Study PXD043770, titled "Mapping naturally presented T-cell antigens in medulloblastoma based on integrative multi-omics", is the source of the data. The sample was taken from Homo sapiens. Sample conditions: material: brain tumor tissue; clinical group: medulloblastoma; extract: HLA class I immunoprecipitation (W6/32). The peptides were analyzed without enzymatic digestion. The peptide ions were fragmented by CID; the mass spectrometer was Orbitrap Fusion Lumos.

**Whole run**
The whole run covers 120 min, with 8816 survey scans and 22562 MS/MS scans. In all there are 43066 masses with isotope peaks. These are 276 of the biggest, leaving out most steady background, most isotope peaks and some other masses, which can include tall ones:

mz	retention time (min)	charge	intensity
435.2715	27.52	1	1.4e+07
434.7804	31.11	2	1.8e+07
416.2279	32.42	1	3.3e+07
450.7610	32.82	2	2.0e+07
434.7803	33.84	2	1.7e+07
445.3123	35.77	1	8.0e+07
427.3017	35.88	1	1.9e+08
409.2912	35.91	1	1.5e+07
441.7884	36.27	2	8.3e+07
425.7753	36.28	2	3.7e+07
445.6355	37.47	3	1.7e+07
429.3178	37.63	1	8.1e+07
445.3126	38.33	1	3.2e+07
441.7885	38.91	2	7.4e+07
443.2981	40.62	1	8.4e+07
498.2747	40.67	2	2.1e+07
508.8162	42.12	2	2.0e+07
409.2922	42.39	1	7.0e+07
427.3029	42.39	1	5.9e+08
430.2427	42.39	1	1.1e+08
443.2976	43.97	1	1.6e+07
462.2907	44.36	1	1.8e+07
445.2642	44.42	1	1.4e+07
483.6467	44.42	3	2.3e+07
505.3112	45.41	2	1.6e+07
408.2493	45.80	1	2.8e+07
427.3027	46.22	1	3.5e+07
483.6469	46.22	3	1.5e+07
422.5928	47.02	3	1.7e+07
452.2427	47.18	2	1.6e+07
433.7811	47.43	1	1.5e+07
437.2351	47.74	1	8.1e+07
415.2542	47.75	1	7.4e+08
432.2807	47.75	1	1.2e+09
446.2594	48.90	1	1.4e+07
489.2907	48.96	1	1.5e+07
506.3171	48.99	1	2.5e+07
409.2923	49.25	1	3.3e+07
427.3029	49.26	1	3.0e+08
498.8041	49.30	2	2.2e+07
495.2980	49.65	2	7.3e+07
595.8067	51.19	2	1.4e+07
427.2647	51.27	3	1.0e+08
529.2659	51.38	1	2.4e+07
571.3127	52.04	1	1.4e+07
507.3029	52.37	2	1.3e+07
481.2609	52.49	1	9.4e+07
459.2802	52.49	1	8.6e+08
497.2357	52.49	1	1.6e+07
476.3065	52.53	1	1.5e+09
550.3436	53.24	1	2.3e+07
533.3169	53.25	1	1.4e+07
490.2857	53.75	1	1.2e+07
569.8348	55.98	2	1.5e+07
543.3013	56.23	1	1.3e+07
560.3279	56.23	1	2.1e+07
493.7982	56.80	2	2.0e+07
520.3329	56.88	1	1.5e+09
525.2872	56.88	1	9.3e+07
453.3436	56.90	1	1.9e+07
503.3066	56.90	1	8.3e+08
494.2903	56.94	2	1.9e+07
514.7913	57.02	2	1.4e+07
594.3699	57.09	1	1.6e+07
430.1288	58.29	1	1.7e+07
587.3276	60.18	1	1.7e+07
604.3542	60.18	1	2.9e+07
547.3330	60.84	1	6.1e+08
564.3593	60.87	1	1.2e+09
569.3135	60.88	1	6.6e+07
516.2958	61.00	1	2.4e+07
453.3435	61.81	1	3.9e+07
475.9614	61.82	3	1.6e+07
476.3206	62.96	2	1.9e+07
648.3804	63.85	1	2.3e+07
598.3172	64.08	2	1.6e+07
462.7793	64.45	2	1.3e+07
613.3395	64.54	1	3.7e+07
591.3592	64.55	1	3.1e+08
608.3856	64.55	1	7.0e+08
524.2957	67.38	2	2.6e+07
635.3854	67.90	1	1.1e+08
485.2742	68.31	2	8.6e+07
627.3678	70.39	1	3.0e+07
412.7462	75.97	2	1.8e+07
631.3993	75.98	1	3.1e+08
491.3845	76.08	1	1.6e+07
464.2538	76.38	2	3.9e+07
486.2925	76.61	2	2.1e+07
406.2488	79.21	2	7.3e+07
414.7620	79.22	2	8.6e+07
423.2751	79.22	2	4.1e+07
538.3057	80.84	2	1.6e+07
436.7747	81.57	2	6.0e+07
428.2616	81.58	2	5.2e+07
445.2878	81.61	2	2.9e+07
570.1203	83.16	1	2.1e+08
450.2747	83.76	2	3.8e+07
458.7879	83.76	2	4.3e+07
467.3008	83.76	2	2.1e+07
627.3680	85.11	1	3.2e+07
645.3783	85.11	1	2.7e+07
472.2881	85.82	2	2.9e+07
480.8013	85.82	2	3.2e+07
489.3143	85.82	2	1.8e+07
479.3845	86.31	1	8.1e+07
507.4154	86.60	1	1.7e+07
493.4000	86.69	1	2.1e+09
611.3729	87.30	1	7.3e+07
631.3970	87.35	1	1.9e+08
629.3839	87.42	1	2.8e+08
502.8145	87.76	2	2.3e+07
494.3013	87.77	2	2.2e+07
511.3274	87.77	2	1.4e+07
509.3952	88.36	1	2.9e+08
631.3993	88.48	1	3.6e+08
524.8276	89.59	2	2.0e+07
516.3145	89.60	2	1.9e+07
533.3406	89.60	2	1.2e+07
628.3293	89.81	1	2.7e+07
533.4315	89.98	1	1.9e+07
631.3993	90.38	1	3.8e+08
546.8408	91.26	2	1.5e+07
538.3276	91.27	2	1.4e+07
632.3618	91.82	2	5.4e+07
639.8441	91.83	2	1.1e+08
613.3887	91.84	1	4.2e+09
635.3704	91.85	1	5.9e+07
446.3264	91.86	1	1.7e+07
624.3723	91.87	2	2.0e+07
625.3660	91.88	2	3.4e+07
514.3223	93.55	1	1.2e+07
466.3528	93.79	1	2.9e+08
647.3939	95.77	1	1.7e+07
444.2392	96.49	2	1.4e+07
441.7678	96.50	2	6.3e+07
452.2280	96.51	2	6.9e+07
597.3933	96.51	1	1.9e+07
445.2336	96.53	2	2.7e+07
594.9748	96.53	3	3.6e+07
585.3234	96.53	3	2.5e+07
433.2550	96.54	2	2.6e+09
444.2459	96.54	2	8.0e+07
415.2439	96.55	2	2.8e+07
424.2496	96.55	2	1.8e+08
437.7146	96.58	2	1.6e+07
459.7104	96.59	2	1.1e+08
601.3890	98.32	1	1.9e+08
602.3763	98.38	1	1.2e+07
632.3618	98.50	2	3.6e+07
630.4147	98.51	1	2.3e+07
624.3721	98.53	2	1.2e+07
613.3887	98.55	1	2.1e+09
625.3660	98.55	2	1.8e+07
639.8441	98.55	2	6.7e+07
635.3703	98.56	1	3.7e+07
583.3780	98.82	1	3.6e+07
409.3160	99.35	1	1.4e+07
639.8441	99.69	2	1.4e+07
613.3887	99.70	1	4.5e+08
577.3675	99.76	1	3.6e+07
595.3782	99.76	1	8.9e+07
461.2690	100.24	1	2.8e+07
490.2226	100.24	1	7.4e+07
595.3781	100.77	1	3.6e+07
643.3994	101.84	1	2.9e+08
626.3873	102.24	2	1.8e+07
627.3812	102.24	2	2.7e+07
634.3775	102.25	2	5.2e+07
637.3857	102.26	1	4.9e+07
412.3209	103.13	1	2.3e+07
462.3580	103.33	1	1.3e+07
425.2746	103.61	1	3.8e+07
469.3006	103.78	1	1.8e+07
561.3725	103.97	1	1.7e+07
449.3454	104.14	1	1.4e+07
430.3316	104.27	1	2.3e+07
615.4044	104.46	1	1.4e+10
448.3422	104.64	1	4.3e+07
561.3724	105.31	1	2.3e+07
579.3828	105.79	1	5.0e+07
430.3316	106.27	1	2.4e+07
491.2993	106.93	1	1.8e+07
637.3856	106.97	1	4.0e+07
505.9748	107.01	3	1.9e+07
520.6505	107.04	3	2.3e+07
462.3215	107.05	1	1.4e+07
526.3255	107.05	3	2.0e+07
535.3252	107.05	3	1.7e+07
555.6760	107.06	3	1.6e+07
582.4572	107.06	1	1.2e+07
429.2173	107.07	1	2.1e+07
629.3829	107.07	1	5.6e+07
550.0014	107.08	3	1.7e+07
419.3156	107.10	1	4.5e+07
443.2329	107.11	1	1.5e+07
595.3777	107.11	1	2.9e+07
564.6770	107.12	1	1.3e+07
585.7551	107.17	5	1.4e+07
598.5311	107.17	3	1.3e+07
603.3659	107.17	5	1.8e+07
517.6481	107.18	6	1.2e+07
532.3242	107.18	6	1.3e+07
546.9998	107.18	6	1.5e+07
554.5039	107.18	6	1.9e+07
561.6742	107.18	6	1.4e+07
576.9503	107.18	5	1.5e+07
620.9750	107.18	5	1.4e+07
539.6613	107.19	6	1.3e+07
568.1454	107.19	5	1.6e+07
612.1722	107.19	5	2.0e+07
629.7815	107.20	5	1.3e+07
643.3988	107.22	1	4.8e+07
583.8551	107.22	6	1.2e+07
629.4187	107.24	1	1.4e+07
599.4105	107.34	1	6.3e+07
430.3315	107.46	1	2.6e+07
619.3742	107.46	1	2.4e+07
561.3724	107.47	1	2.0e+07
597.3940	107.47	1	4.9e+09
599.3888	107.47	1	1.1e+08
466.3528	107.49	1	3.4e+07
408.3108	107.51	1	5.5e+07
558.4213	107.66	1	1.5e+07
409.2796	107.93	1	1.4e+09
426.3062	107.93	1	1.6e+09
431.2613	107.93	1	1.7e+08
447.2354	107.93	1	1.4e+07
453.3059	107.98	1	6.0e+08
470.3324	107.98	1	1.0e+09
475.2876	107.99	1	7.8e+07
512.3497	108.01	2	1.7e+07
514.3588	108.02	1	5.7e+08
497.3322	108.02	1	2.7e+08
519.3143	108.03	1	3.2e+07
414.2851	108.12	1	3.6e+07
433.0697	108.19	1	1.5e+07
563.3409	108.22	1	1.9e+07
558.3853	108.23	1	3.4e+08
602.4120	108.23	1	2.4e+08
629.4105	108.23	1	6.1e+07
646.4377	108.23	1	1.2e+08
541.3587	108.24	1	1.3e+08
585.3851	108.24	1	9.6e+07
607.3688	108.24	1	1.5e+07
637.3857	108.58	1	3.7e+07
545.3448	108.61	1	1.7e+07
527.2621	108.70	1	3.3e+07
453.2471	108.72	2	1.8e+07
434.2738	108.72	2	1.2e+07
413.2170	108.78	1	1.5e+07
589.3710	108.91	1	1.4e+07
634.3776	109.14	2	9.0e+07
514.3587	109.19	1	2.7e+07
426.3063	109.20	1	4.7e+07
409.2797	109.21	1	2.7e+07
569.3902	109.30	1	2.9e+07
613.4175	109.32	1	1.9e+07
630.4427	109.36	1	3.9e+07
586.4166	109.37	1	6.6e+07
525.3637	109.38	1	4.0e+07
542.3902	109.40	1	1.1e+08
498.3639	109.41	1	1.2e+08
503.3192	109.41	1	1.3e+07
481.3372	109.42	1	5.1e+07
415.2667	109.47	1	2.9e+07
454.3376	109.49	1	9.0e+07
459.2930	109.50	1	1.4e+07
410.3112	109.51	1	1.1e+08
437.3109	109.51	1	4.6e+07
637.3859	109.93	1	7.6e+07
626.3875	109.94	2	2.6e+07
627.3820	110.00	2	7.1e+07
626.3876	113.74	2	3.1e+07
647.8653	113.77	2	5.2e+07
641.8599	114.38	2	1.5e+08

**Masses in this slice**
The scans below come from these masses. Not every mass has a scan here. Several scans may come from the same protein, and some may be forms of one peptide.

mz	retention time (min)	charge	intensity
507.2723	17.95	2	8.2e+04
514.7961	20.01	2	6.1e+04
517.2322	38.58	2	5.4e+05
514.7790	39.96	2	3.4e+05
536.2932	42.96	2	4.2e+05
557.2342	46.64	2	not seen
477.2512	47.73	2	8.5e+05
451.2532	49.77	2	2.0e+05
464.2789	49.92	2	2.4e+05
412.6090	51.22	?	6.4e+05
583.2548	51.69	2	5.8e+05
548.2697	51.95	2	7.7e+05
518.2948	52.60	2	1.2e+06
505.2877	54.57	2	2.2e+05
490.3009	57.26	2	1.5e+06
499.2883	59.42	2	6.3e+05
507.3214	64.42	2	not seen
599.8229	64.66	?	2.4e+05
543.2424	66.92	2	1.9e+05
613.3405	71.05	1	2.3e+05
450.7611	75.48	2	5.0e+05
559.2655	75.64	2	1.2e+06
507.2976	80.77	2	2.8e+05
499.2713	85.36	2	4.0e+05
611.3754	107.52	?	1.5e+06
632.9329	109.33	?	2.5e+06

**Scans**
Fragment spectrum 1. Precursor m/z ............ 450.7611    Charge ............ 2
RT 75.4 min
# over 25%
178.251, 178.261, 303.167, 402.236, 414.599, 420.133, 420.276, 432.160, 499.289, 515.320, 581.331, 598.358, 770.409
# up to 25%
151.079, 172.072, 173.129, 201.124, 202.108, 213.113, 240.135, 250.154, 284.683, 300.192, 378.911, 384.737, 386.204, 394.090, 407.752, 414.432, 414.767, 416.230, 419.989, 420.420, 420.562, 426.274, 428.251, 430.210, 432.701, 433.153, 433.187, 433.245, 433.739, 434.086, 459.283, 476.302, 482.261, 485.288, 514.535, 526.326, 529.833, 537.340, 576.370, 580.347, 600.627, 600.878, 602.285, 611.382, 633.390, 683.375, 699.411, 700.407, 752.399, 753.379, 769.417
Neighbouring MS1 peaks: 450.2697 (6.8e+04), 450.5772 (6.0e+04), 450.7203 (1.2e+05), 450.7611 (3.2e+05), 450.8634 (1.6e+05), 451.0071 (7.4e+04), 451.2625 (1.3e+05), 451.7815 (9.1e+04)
Best candidate: ISGQIVNLG
Estimated confidence: 0.45
Alternatives: SLANLVGNL (prob. 0.35)
Assigned peaks, taking the likeliest candidate: a2 = 173.129; b2 = 201.124; b3-H2O = 240.135; y3 = 303.167; b4 = 386.204; y4 = 402.236; b5-NH3 = 482.261; b5 = 499.289; y5 = 515.320; b6-H2O = 580.347; b6-NH3 = 581.331; b6 = 598.358; y7-NH3 = 683.375; y7 = 700.407; y8-H2O = 769.417; y8-NH3 = 770.409

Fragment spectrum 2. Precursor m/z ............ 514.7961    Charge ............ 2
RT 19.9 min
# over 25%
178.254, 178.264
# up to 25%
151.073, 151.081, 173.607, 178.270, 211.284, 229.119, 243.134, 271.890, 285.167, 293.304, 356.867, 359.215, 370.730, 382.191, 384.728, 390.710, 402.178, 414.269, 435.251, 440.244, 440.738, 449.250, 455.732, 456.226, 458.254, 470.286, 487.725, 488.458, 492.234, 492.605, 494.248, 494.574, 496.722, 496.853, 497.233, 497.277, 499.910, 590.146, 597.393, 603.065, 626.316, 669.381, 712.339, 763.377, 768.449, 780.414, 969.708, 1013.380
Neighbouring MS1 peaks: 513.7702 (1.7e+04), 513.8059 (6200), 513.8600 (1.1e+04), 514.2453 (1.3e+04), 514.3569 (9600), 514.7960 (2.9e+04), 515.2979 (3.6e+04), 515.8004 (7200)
Best candidate: RQGKAQVEI
Estimated confidence: 0.70
Alternatives: none in contention
Source protein: Macrophage-capping protein (CAPG, P40121), if the peptide is right
Assigned peaks: y2-H2O = 243.134; b2 = 285.167; b7(2+) = 384.728; b8-H2O(2+) = 440.244; b8-NH3(2+) = 440.738; b8(2+) = 449.250; b4 = 470.286; b6 = 669.381; b7 = 768.449

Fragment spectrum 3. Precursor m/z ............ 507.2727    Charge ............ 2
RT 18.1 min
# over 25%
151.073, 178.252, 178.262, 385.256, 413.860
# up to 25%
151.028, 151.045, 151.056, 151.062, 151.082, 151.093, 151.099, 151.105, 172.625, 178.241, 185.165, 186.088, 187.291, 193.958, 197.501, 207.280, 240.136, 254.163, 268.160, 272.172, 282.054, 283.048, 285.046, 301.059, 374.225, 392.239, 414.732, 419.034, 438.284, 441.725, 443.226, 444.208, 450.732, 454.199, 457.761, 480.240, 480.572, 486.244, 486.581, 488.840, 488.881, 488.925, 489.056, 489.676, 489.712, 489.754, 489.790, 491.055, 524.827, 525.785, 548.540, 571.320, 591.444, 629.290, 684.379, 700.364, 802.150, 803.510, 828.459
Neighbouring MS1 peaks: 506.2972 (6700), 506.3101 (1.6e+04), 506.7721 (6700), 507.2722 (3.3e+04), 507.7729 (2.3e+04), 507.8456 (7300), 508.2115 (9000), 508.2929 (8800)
Best candidate: GQKEGEPRI
Estimated confidence: 0.99
Alternatives: none in contention
Source protein: Plastin-3 (PLS3, P13797)
Assigned peaks: b2 = 186.088; y3 = 385.256; y7(2+) = 414.732; b8(2+) = 441.725; b4 = 443.226; KEGE internal = 444.208; y5 = 571.320; b6 = 629.290; y6 = 700.364; y7 = 828.459

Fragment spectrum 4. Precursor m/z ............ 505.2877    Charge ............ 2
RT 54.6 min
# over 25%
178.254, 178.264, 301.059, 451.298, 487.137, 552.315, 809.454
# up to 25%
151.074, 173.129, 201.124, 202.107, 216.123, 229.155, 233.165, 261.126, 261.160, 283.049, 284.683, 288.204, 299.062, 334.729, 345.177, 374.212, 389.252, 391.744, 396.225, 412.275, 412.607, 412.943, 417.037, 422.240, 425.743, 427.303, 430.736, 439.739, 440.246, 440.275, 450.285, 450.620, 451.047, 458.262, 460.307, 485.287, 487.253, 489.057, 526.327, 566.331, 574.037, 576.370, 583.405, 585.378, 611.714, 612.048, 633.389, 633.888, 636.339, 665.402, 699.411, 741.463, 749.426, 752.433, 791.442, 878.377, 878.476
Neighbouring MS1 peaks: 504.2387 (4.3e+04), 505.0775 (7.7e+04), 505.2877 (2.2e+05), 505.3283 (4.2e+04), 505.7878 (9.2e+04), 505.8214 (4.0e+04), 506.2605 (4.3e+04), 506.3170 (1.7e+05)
Best candidate: SLGSIYTRL
Estimated confidence: 0.99
Alternatives: none in contention
Source protein: Three-prime repair exonuclease 1 (TREX1, Q9NSU2)
Assigned peaks: a2 = 173.129; b2 = 201.124; y2 = 288.204; b4 = 345.177; y3 = 389.252; y7-H2O(2+) = 396.225; b8-H2O(2+) = 430.736; b8(2+) = 439.739; b5 = 458.262; y4 = 552.315; y5 = 665.402; y6 = 752.433; y7-H2O = 791.442; y7 = 809.454; b8 = 878.476

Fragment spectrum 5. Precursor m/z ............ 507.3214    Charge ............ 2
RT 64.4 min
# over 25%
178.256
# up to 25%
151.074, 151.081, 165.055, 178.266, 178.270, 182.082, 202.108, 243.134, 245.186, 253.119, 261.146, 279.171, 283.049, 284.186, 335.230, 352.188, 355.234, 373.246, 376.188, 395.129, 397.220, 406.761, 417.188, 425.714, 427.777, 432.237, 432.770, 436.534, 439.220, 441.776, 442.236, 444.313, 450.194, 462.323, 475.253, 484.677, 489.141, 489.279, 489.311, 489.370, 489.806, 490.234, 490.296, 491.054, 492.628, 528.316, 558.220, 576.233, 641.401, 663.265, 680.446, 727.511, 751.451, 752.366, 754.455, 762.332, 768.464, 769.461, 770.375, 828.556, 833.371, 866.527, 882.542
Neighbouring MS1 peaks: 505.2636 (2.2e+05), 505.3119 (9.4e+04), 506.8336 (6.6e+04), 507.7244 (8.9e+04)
Best candidate: GQTKLLQLL
Estimated confidence: 0.99
Alternatives: none in contention
Source protein: Nuclear receptor coactivator 2 (NCOA2, Q15596)
Assigned peaks: y2 = 245.186; y3-H2O = 355.234; y3 = 373.246; b4-H2O = 397.220; b8-H2O(2+) = 432.770; b8(2+) = 441.776; b5 = 528.316; b6 = 641.401; y6 = 727.511; b7-H2O = 751.451; b7 = 769.461; y7 = 828.556; b8 = 882.542
Likely co-fragmented peptide: DEPSFSVAY (2+, m/z 507.72): y1 = 182.082; y2 = 253.119; y3 = 352.188; y4 = 439.220; b5 = 576.233; b6 = 663.265; b7 = 762.332; y7 = 770.375; b8 = 833.371

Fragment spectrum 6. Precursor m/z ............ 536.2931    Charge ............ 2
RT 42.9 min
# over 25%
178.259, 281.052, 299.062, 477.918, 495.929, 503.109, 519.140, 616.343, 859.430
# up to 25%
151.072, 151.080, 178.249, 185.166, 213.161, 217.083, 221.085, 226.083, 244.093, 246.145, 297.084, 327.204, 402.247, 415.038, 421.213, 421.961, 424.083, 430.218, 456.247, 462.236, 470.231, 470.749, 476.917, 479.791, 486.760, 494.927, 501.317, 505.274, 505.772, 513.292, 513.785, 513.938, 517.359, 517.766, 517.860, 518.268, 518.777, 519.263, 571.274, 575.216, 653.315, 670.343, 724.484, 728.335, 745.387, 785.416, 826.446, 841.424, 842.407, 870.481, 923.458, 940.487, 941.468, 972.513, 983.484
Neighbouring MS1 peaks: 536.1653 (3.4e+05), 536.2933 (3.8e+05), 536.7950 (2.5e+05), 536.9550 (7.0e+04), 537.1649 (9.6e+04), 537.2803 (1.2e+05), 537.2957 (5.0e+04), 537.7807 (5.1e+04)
Best candidate: VLNEDVRNL
Estimated confidence: 0.99
Alternatives: none in contention
Source protein: Rho-associated protein kinase 2 (ROCK2, O75116)
Assigned peaks: a2 = 185.166; b2 = 213.161; y2 = 246.145; b3 = 327.204; y3 = 402.247; y7-H2O(2+) = 421.213; y7(2+) = 430.218; b4 = 456.247; b8-NH3(2+) = 462.236; b8(2+) = 470.749; y8(2+) = 486.760; y4 = 501.317; b5 = 571.274; y5 = 616.343; b6-NH3 = 653.315; b6 = 670.343; y6 = 745.387; b7 = 826.446; y7-H2O = 841.424; y7-NH3 = 842.407; y7 = 859.430; b8-NH3 = 923.458; b8 = 940.487; y8 = 972.513

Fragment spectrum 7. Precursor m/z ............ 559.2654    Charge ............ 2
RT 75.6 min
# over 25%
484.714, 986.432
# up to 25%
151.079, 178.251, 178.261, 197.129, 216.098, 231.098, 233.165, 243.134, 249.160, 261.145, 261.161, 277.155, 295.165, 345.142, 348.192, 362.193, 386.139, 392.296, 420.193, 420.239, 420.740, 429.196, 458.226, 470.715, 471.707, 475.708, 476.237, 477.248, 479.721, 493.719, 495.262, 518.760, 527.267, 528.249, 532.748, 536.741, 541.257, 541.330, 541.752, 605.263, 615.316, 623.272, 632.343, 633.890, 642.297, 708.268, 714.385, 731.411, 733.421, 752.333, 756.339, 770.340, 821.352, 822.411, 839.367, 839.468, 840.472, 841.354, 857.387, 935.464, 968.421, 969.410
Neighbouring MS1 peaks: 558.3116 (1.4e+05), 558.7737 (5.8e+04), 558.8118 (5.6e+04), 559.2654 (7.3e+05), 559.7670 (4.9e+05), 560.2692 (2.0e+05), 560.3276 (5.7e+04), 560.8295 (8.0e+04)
Best candidate: FLSFM(+15.99)NTEL
Estimated confidence: 0.99
Alternatives: none in contention
Source protein: Protein S100-A11 (S100A11, P31949)
Assigned peaks: NT internal = 216.098; TE internal = 231.098; a2 = 233.165; y2-H2O = 243.134; y2 = 261.145; b2 = 261.161; NTE internal = 345.142; b3 = 348.192; y3 = 362.193; y4-H2O = 458.226; y4 = 476.237; b4-H2O = 477.248; b4 = 495.262; precursor-CH4SO(2+) = 527.267; y5-H2O = 605.263; y5 = 623.272; b5 = 642.297; y6-H2O = 752.333; b6 = 756.339; y6 = 770.340; b7 = 857.387; b8-H2O = 968.421; b8-NH3 = 969.410; b8 = 986.432

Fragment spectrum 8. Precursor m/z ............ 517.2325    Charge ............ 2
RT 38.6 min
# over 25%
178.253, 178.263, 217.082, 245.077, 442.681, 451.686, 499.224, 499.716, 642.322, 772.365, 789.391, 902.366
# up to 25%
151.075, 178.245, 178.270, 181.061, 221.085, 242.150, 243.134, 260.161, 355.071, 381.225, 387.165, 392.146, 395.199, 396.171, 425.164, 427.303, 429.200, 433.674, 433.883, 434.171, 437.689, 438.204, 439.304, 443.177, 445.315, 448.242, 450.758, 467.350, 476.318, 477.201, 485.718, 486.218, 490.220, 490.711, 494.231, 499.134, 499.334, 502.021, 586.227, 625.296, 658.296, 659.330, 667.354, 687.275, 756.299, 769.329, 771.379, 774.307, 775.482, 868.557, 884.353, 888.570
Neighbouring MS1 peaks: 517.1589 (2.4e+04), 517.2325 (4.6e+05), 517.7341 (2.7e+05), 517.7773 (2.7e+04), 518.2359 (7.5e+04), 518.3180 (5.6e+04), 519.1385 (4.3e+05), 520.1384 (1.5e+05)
Best candidate: DEFGHTSQL
Estimated confidence: 0.99
Alternatives: none in contention
Source protein: Structural maintenance of chromosomes flexible hinge domain-containing protein 1 (SMCHD1, A6NHR9)
Assigned peaks: a2 = 217.082; y2-H2O = 242.150; y2-NH3 = 243.134; b2 = 245.077; y2 = 260.161; b3 = 392.146; y7(2+) = 395.199; b8-H2O(2+) = 442.681; b8-NH3(2+) = 443.177; y4 = 448.242; b8(2+) = 451.686; b5 = 586.227; y6-NH3 = 625.296; y6 = 642.322; b6 = 687.275; b7-H2O = 756.299; y7-H2O = 771.379; y7-NH3 = 772.365; b7 = 774.307; y7 = 789.391; b8-H2O = 884.353; b8 = 902.366

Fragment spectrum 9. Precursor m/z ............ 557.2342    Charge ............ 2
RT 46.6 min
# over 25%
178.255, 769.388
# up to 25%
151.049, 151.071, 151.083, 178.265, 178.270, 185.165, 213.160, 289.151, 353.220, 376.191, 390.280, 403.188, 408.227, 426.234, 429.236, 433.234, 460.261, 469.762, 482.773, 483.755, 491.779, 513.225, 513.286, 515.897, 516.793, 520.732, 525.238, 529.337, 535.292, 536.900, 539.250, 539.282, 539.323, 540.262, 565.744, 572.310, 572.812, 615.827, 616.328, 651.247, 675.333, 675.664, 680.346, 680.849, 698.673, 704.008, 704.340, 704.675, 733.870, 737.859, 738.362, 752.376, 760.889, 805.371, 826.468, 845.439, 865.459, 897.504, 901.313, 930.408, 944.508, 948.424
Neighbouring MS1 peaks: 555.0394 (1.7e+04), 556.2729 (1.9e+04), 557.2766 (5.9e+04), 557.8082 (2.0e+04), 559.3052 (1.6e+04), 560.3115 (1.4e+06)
Best candidate: no confident match
A peptide near this m/z would explain some peaks: GLVDEKALAQA (2+, m/z 557.81): y3 = 289.151; b8 = 826.468; y8 = 845.439; b9 = 897.504; y9 = 944.508

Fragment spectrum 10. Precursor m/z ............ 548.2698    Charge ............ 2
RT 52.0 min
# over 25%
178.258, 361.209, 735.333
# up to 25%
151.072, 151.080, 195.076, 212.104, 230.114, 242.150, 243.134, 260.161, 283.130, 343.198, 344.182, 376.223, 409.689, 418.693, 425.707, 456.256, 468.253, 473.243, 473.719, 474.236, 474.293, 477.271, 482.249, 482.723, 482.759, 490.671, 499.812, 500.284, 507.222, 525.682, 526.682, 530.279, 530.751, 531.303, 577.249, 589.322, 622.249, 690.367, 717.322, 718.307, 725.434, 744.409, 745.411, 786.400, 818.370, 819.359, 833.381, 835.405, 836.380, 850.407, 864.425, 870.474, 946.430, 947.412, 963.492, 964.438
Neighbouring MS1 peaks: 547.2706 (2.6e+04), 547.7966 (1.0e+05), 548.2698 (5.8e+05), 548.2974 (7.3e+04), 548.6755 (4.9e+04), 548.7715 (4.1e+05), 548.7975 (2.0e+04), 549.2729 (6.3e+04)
Best candidate: YQNTDITQL
Estimated confidence: 0.98
Alternatives: none in contention
Source protein: T-box brain protein 1 (TBR1, Q16650) (or a close relative)
Assigned peaks: TQ-H2O internal = 212.104; TQ internal = 230.114; y2-H2O = 242.150; y2-NH3 = 243.134; y2 = 260.161; y3-H2O = 343.198; y3-NH3 = 344.182; y3 = 361.209; y4 = 474.293; b4 = 507.222; y5 = 589.322; b5 = 622.249; y6 = 690.367; b6-H2O = 717.322; b6-NH3 = 718.307; b6 = 735.333; y7-H2O = 786.400; b7-H2O = 818.370; b7-NH3 = 819.359; b7 = 836.380; b8-H2O = 946.430; b8-NH3 = 947.412; b8 = 964.438

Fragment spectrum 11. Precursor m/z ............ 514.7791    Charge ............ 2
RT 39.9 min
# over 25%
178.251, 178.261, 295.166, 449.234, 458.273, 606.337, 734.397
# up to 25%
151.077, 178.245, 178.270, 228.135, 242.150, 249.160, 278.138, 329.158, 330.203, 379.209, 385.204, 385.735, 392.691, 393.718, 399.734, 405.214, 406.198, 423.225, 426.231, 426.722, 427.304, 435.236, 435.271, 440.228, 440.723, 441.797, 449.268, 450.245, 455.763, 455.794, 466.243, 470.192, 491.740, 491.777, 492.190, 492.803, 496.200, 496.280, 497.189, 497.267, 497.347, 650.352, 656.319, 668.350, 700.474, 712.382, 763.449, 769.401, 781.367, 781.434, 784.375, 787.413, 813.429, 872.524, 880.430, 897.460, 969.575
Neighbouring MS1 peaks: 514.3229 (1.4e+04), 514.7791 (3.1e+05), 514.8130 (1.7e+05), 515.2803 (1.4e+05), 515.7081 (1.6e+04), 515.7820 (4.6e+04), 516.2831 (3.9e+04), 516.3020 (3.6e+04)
Best candidate: IQHAGVQYI
Estimated confidence: 0.99
Alternatives: none in contention
Source protein: Lysosomal alpha-mannosidase (MAN2B1, O00754)
Assigned peaks: AGV internal = 228.135; b2 = 242.150; y2 = 295.166; b3 = 379.209; y3-H2O = 405.214; y3-NH3 = 406.198; y3 = 423.225; b8-H2O(2+) = 440.228; b8-NH3(2+) = 440.723; b8(2+) = 449.234; b4 = 450.245; b6 = 606.337; y6 = 650.352; b7 = 734.397; y7 = 787.413; b8-NH3 = 880.430; b8 = 897.460

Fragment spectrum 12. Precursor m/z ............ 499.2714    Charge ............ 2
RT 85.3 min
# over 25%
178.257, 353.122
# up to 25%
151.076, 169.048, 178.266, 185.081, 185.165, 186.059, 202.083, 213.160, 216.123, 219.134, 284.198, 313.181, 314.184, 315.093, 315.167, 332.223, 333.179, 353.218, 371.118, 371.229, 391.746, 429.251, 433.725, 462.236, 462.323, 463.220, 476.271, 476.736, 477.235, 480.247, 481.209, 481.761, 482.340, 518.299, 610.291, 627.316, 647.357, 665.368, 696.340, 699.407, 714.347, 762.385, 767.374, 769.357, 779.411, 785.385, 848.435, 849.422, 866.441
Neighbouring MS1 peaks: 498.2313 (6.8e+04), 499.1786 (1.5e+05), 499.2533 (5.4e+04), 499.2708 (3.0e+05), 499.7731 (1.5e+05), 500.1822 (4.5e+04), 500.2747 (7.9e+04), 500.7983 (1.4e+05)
Best candidate: VLASFFNSL
Estimated confidence: 0.98
Alternatives: none in contention
Source protein: Cytoplasmic dynein 1 light intermediate chain 2 (DYNC1LI2, O43237)
Assigned peaks: a2 = 185.165; NS internal = 202.083; b2 = 213.160; y2 = 219.134; b3 = 284.198; y3-H2O = 315.167; y3 = 333.179; b4-H2O = 353.218; b4 = 371.229; y4-H2O = 462.236; y4-NH3 = 463.220; y4 = 480.247; b5 = 518.299; y5-NH3 = 610.291; y5 = 627.316; b6-H2O = 647.357; b6 = 665.368; y6-H2O = 696.340; y6 = 714.347; b7-NH3 = 762.385; y7-H2O = 767.374; b7 = 779.411; y7 = 785.385; b8-H2O = 848.435; b8-NH3 = 849.422; b8 = 866.441

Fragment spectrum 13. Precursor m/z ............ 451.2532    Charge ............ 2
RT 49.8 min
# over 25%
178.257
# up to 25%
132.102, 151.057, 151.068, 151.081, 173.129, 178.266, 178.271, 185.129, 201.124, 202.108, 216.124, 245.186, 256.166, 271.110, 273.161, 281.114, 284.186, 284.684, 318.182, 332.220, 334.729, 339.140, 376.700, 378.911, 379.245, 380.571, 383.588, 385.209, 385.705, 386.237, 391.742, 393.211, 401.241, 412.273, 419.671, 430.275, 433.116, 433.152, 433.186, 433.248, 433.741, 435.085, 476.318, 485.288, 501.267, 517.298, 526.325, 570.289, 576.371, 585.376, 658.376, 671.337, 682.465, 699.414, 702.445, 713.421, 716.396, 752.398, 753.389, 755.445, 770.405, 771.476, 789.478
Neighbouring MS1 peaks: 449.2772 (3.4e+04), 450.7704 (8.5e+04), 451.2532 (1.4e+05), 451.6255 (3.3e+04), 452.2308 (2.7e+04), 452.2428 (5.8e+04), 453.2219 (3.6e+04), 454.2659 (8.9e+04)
Best candidate: ALAEGQTVL
Estimated confidence: 0.90
Alternatives: none in contention
Source protein: E3 ubiquitin-protein ligase RNF19B (RNF19B, Q6ZMZ0)
Assigned peaks: y1 = 132.102; b2 = 185.129; b3 = 256.166; y3 = 332.220; b4 = 385.209; y5 = 517.298; b6 = 570.289; b7 = 671.337; b8-H2O = 752.398; b8 = 770.405

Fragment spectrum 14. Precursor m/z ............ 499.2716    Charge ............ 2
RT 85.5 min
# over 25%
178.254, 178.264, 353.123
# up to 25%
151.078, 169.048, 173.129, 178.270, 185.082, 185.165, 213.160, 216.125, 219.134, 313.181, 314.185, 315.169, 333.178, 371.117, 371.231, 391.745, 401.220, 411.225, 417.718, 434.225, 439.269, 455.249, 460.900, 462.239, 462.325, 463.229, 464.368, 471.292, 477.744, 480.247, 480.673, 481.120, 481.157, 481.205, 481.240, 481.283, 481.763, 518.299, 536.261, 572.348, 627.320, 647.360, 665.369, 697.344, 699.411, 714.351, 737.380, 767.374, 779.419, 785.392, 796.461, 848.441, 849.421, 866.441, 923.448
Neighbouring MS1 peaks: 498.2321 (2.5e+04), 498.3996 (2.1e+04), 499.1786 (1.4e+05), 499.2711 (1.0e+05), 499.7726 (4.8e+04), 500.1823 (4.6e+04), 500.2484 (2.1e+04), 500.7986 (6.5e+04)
The same precursor as scan 12 and at about the same time. Shared peaks include that scan's b7, b8, y2, y3, y4, y5, y6 and y7.
Best candidate: VLASFFNSL
Estimated confidence: 0.95
Alternatives: none in contention
Source protein: Cytoplasmic dynein 1 light intermediate chain 2 (DYNC1LI2, O43237)
Assigned peaks: a2 = 185.165; b2 = 213.160; y2 = 219.134; y3-H2O = 315.169; y3 = 333.178; b4 = 371.231; y4-H2O = 462.239; y4 = 480.247; b5 = 518.299; y5 = 627.320; b6-H2O = 647.360; b6 = 665.369; y6 = 714.351; y7-H2O = 767.374; b7 = 779.419; y7 = 785.392; b8-H2O = 848.441; b8-NH3 = 849.421; b8 = 866.441

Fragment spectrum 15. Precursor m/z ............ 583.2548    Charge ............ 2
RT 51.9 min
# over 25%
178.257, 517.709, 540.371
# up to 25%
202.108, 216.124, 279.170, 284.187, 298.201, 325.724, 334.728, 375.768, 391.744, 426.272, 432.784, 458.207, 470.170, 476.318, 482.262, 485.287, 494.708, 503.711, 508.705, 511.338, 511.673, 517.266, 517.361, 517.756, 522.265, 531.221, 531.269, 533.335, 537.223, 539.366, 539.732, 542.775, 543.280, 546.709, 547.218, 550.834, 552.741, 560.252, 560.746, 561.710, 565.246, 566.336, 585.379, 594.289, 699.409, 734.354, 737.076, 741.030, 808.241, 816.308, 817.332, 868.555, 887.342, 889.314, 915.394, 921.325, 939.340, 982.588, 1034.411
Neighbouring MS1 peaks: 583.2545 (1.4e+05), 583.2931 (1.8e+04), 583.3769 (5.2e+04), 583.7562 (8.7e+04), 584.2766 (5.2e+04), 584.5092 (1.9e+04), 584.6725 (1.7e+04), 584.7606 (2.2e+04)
Best candidate: no confident match

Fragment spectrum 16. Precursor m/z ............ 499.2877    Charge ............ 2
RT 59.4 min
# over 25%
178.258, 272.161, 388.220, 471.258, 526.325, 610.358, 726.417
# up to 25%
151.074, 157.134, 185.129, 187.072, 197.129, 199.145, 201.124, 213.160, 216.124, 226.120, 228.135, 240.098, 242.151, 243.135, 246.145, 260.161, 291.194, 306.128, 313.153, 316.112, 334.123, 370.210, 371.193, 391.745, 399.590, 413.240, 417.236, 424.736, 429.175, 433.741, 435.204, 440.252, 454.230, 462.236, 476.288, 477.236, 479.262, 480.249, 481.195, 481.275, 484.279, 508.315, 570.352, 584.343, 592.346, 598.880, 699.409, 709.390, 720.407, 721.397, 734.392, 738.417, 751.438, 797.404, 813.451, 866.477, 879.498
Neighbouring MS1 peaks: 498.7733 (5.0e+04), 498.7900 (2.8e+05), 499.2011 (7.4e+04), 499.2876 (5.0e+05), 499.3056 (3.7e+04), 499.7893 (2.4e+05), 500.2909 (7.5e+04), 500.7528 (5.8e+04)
Best candidate: ALSPQLQQL
Estimated confidence: 0.99
Alternatives: none in contention
Source protein: Proline-, glutamic acid- and leucine-rich protein 1 (PELP1, Q8IZL8)
Assigned peaks: a2 = 157.134; b2 = 185.129; y2-H2O = 242.151; y2-NH3 = 243.135; y2 = 260.161; b3 = 272.161; SPQ internal = 313.153; y3-H2O = 370.210; y3-NH3 = 371.193; y3 = 388.220; b5-H2O = 479.262; b5-NH3 = 480.249; y4-NH3 = 484.279; b6-H2O = 592.346; b6 = 610.358; y6-NH3 = 709.390; b7-H2O = 720.407; b7-NH3 = 721.397; y6 = 726.417; b7 = 738.417; y7 = 813.451; b8 = 866.477
Likely co-fragmented peptide: VLAEIPQQV (2+, m/z 498.79): b2 = 213.160; y2 = 246.145; b4 = 413.240; y4 = 471.258; b5 = 526.325; y5 = 584.343; b7 = 751.438; b8 = 879.498

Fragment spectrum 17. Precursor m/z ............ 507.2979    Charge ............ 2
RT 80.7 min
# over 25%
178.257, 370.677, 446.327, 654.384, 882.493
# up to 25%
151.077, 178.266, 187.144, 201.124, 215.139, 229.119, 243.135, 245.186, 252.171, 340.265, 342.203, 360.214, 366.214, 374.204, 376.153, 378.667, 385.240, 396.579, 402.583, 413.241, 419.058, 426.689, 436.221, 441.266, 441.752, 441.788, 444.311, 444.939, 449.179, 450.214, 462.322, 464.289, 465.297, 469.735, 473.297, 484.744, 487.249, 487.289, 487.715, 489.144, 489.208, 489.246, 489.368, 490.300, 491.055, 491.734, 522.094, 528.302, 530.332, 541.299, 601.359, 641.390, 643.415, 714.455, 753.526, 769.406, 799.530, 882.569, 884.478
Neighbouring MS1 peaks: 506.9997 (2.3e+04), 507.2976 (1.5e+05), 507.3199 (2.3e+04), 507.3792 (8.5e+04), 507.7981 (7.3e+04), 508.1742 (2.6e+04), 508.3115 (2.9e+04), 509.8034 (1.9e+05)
Best candidate: ILGEQIDLL
Estimated confidence: 0.99
Alternatives: none in contention
Source protein: Structural maintenance of chromosomes flexible hinge domain-containing protein 1 (SMCHD1, A6NHR9)
Assigned peaks: y2 = 245.186; y3-H2O = 342.203; y3 = 360.214; b4 = 413.241; y4 = 473.297; b5 = 541.299; y5 = 601.359; b6 = 654.384; b7 = 769.406; b8 = 882.493

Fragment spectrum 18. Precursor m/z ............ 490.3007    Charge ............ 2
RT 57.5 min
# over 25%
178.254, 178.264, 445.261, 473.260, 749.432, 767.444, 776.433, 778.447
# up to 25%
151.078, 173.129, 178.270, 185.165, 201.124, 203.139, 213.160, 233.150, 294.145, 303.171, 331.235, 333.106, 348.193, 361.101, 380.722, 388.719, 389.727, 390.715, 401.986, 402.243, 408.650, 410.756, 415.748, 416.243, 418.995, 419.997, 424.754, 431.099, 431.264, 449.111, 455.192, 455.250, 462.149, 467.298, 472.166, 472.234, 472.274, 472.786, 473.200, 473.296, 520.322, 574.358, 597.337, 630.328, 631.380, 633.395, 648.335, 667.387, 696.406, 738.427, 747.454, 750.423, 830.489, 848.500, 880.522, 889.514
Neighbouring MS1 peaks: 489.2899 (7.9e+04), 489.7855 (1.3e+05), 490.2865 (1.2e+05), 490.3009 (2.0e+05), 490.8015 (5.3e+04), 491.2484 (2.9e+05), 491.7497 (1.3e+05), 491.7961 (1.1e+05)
Best candidate: VLAVHLNTL
Estimated confidence: 0.99
Alternatives: none in contention
Source protein: Macrophage-capping protein (CAPG, P40121)
Assigned peaks: a2 = 185.165; b2 = 213.160; y2 = 233.150; b8-H2O(2+) = 415.748; b8-NH3(2+) = 416.243; b8(2+) = 424.754; b5 = 520.322; y5 = 597.337; y6 = 696.406; b7 = 747.454; y7-H2O = 749.432; y7-NH3 = 750.423; y7 = 767.444; b8-H2O = 830.489; b8 = 848.500; y8 = 880.522

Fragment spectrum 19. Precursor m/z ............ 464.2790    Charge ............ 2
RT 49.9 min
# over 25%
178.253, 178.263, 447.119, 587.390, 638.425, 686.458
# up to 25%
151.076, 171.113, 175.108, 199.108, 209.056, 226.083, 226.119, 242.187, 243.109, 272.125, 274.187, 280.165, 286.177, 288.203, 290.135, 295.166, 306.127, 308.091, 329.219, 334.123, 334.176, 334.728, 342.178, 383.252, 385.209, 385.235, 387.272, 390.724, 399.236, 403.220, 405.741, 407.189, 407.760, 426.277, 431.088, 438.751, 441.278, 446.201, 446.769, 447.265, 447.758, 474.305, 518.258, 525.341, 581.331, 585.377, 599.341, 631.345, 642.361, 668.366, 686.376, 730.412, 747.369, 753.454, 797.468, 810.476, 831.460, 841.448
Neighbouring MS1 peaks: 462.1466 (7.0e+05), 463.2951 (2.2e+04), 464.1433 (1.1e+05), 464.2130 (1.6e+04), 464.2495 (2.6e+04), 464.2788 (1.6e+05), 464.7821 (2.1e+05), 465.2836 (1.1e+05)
Best candidate: KLSPVLDGV
Estimated confidence: 0.99
Alternatives: none in contention
Source protein: T-box brain protein 1 (TBR1, Q16650)
Assigned peaks: y2 = 175.108; b2 = 242.187; y3-H2O = 272.125; y3 = 290.135; b3 = 329.219; y4-H2O = 385.209; y4 = 403.220; b8(2+) = 405.741; b4 = 426.277; b5 = 525.341; y6-H2O = 581.331; y6 = 599.341; b6 = 638.425; y7-H2O = 668.366; y7 = 686.376; b7 = 753.454; b8 = 810.476

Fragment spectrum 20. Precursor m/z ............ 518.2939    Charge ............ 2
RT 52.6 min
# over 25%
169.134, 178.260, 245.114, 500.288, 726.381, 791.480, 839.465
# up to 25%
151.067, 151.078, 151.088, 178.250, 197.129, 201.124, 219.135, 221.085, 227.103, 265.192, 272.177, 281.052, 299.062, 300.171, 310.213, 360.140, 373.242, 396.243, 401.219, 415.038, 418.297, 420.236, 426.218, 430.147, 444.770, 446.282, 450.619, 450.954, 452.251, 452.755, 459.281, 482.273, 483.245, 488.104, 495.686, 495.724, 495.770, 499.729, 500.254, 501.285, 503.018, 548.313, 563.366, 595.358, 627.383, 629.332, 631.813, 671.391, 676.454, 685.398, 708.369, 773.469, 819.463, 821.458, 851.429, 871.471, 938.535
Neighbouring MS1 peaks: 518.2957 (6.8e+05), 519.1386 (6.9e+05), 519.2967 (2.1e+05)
Best candidate: PVLPRLDPE
Estimated confidence: 0.99
Alternatives: none in contention
Source protein: SOSS complex subunit C (INIP, Q9NRY2)
Assigned peaks: a2 = 169.134; b2 = 197.129; y2-H2O = 227.103; y2 = 245.114; b3 = 310.213; y3 = 360.140; b7(2+) = 396.243; y7(2+) = 420.236; b8(2+) = 444.770; PRLD internal = 482.273; b5 = 563.366; y5 = 629.332; b6 = 676.454; y6-H2O = 708.369; y6 = 726.381; b7-H2O = 773.469; b7 = 791.480; y7-H2O = 821.458; y7 = 839.465; y8 = 938.535

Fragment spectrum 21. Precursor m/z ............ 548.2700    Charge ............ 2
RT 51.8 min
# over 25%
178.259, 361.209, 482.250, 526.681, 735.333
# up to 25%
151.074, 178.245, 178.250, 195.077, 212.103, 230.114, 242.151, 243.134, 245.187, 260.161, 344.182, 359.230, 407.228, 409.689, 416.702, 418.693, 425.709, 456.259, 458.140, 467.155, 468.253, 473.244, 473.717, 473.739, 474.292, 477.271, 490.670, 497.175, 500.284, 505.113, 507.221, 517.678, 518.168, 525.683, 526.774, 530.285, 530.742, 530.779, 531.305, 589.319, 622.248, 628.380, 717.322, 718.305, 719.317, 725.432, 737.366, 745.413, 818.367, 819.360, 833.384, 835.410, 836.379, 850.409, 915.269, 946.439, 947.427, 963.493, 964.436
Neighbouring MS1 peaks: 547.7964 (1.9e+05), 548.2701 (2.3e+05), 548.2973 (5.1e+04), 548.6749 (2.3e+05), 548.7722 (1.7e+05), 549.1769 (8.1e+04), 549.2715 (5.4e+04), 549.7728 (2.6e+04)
The same precursor as scan 10 and at about the same time. The peaks in common include that scan's b5, b6, b7, b8, y2, y3, y4 and y5.
Best candidate: YQNTDITQL
Estimated confidence: 0.98
Alternatives: none in contention
Source protein: T-box brain protein 1 (TBR1, Q16650) (or a close relative)
Assigned peaks: y2-H2O = 242.151; y2-NH3 = 243.134; y2 = 260.161; y3-NH3 = 344.182; y3 = 361.209; y4 = 474.292; b4 = 507.221; y5 = 589.319; b5 = 622.248; b6-H2O = 717.322; b6-NH3 = 718.305; b6 = 735.333; b7-H2O = 818.367; b7-NH3 = 819.360; b7 = 836.379; b8 = 964.436

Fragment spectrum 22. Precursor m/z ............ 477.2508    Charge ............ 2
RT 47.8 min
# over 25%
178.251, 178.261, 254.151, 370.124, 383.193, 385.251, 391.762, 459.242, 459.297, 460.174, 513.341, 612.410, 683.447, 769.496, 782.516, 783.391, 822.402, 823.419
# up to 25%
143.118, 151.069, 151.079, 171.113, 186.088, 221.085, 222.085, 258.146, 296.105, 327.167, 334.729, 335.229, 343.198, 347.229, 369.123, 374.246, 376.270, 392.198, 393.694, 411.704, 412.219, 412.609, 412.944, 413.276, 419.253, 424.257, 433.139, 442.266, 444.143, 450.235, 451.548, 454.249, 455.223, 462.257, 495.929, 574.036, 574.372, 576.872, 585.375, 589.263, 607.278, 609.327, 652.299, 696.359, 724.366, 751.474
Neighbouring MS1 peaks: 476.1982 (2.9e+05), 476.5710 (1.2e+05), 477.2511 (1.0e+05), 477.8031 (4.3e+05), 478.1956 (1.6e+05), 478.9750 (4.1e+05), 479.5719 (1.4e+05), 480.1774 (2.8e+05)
Best candidate: GLSSFDSKL
Estimated confidence: 0.99
Alternatives: none in contention
Source protein: Tubby-related protein 3 (TULP3, O75386)
Assigned peaks: a2 = 143.118; b2 = 171.113; b3 = 258.146; b4-H2O = 327.167; y3 = 347.229; y7-H2O(2+) = 383.193; y7(2+) = 392.198; b8(2+) = 411.704; y4 = 462.257; b6-H2O = 589.263; b6 = 607.278; y5 = 609.327; y6 = 696.359; y7 = 783.391; b8 = 822.402
Likely co-fragmented peptide: ATVAVPLVGK (2+, m/z 477.80): b4 = 343.198; b5 = 442.266; y5 = 513.341; y6 = 612.410; y7 = 683.447; b8 = 751.474; y8 = 782.516

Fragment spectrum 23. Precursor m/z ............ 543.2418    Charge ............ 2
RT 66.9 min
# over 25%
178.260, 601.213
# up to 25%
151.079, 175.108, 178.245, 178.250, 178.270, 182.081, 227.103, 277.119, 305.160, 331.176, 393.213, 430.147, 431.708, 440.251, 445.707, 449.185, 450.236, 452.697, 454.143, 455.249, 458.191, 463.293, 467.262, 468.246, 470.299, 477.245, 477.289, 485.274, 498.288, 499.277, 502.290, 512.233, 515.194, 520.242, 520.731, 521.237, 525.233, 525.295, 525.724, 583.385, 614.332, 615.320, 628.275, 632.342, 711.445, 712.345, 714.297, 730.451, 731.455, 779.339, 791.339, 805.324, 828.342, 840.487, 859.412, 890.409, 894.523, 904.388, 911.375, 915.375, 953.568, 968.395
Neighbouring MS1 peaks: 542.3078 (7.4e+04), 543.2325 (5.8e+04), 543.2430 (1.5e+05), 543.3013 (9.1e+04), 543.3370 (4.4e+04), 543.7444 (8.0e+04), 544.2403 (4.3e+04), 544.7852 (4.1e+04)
Best candidate: GLSNIAFNCM(+15.99)
Estimated confidence: 0.55
Alternatives: GLSNIFANCM(+15.99) (prob. 0.35)
Source protein: Mitochondrial potassium channel ATP-binding subunit (ABCB8, Q9NUT2), if the peptide is right
Assigned peaks, taking the likeliest candidate: b5-H2O = 467.262; b5-NH3 = 468.246; b5 = 485.274; y5 = 601.213; y6 = 714.297; y7 = 828.342; y8 = 915.375

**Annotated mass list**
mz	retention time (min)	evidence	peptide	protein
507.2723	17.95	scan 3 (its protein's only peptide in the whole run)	GQKEGEPRI	PLS3 (rests on one peptide)
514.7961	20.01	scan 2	RQGKAQVEI (uncertain)	CAPG, if the peptide is right
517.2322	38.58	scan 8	DEFGHTSQL	SMCHD1
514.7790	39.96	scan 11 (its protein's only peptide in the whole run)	IQHAGVQYI	MAN2B1 (rests on one peptide)
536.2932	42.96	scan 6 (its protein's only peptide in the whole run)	VLNEDVRNL	ROCK2 (rests on one peptide)
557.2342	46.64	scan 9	unlabelled	-
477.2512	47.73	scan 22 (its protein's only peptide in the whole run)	GLSSFDSKL	TULP3 (rests on one peptide)
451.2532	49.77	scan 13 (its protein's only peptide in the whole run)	ALAEGQTVL	RNF19B (rests on one peptide)
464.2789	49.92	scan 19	KLSPVLDGV	TBR1
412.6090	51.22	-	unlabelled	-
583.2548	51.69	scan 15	unlabelled	-
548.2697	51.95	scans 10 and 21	YQNTDITQL	TBR1 (or a close relative)
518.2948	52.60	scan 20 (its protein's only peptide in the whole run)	PVLPRLDPE	INIP (rests on one peptide)
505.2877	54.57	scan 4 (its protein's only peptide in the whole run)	SLGSIYTRL	TREX1 (rests on one peptide)
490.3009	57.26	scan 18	VLAVHLNTL	CAPG
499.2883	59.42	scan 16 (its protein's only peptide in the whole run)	ALSPQLQQL	PELP1 (rests on one peptide)
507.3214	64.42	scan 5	GQTKLLQLL	NCOA2
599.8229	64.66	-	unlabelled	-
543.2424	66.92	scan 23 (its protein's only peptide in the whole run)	GLSNIAFNCM(+15.99) (uncertain)	ABCB8, if the peptide is right (rests on one peptide)
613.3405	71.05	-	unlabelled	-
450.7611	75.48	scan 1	ISGQIVNLG (only a guess)	-
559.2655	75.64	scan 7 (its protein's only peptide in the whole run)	FLSFM(+15.99)NTEL	S100A11 (rests on one peptide)
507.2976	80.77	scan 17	ILGEQIDLL	SMCHD1
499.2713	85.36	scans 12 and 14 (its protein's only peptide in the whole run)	VLASFFNSL	DYNC1LI2 (rests on one peptide)
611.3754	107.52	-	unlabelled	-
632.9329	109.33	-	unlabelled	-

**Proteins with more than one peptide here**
- Scans 8 and 17: 2 peptides of Structural maintenance of chromosomes flexible hinge domain-containing protein 1 (SMCHD1, A6NHR9). These scans cover residues 849-857 and 1901-1909 of its 2005 residues.
- Scans 10, 19 and 21: 2 peptides of T-box brain protein 1 (TBR1, Q16650). These scans cover residues 82-90 and 372-380 of its 682 residues. 1 of the peptides could also come from a close relative.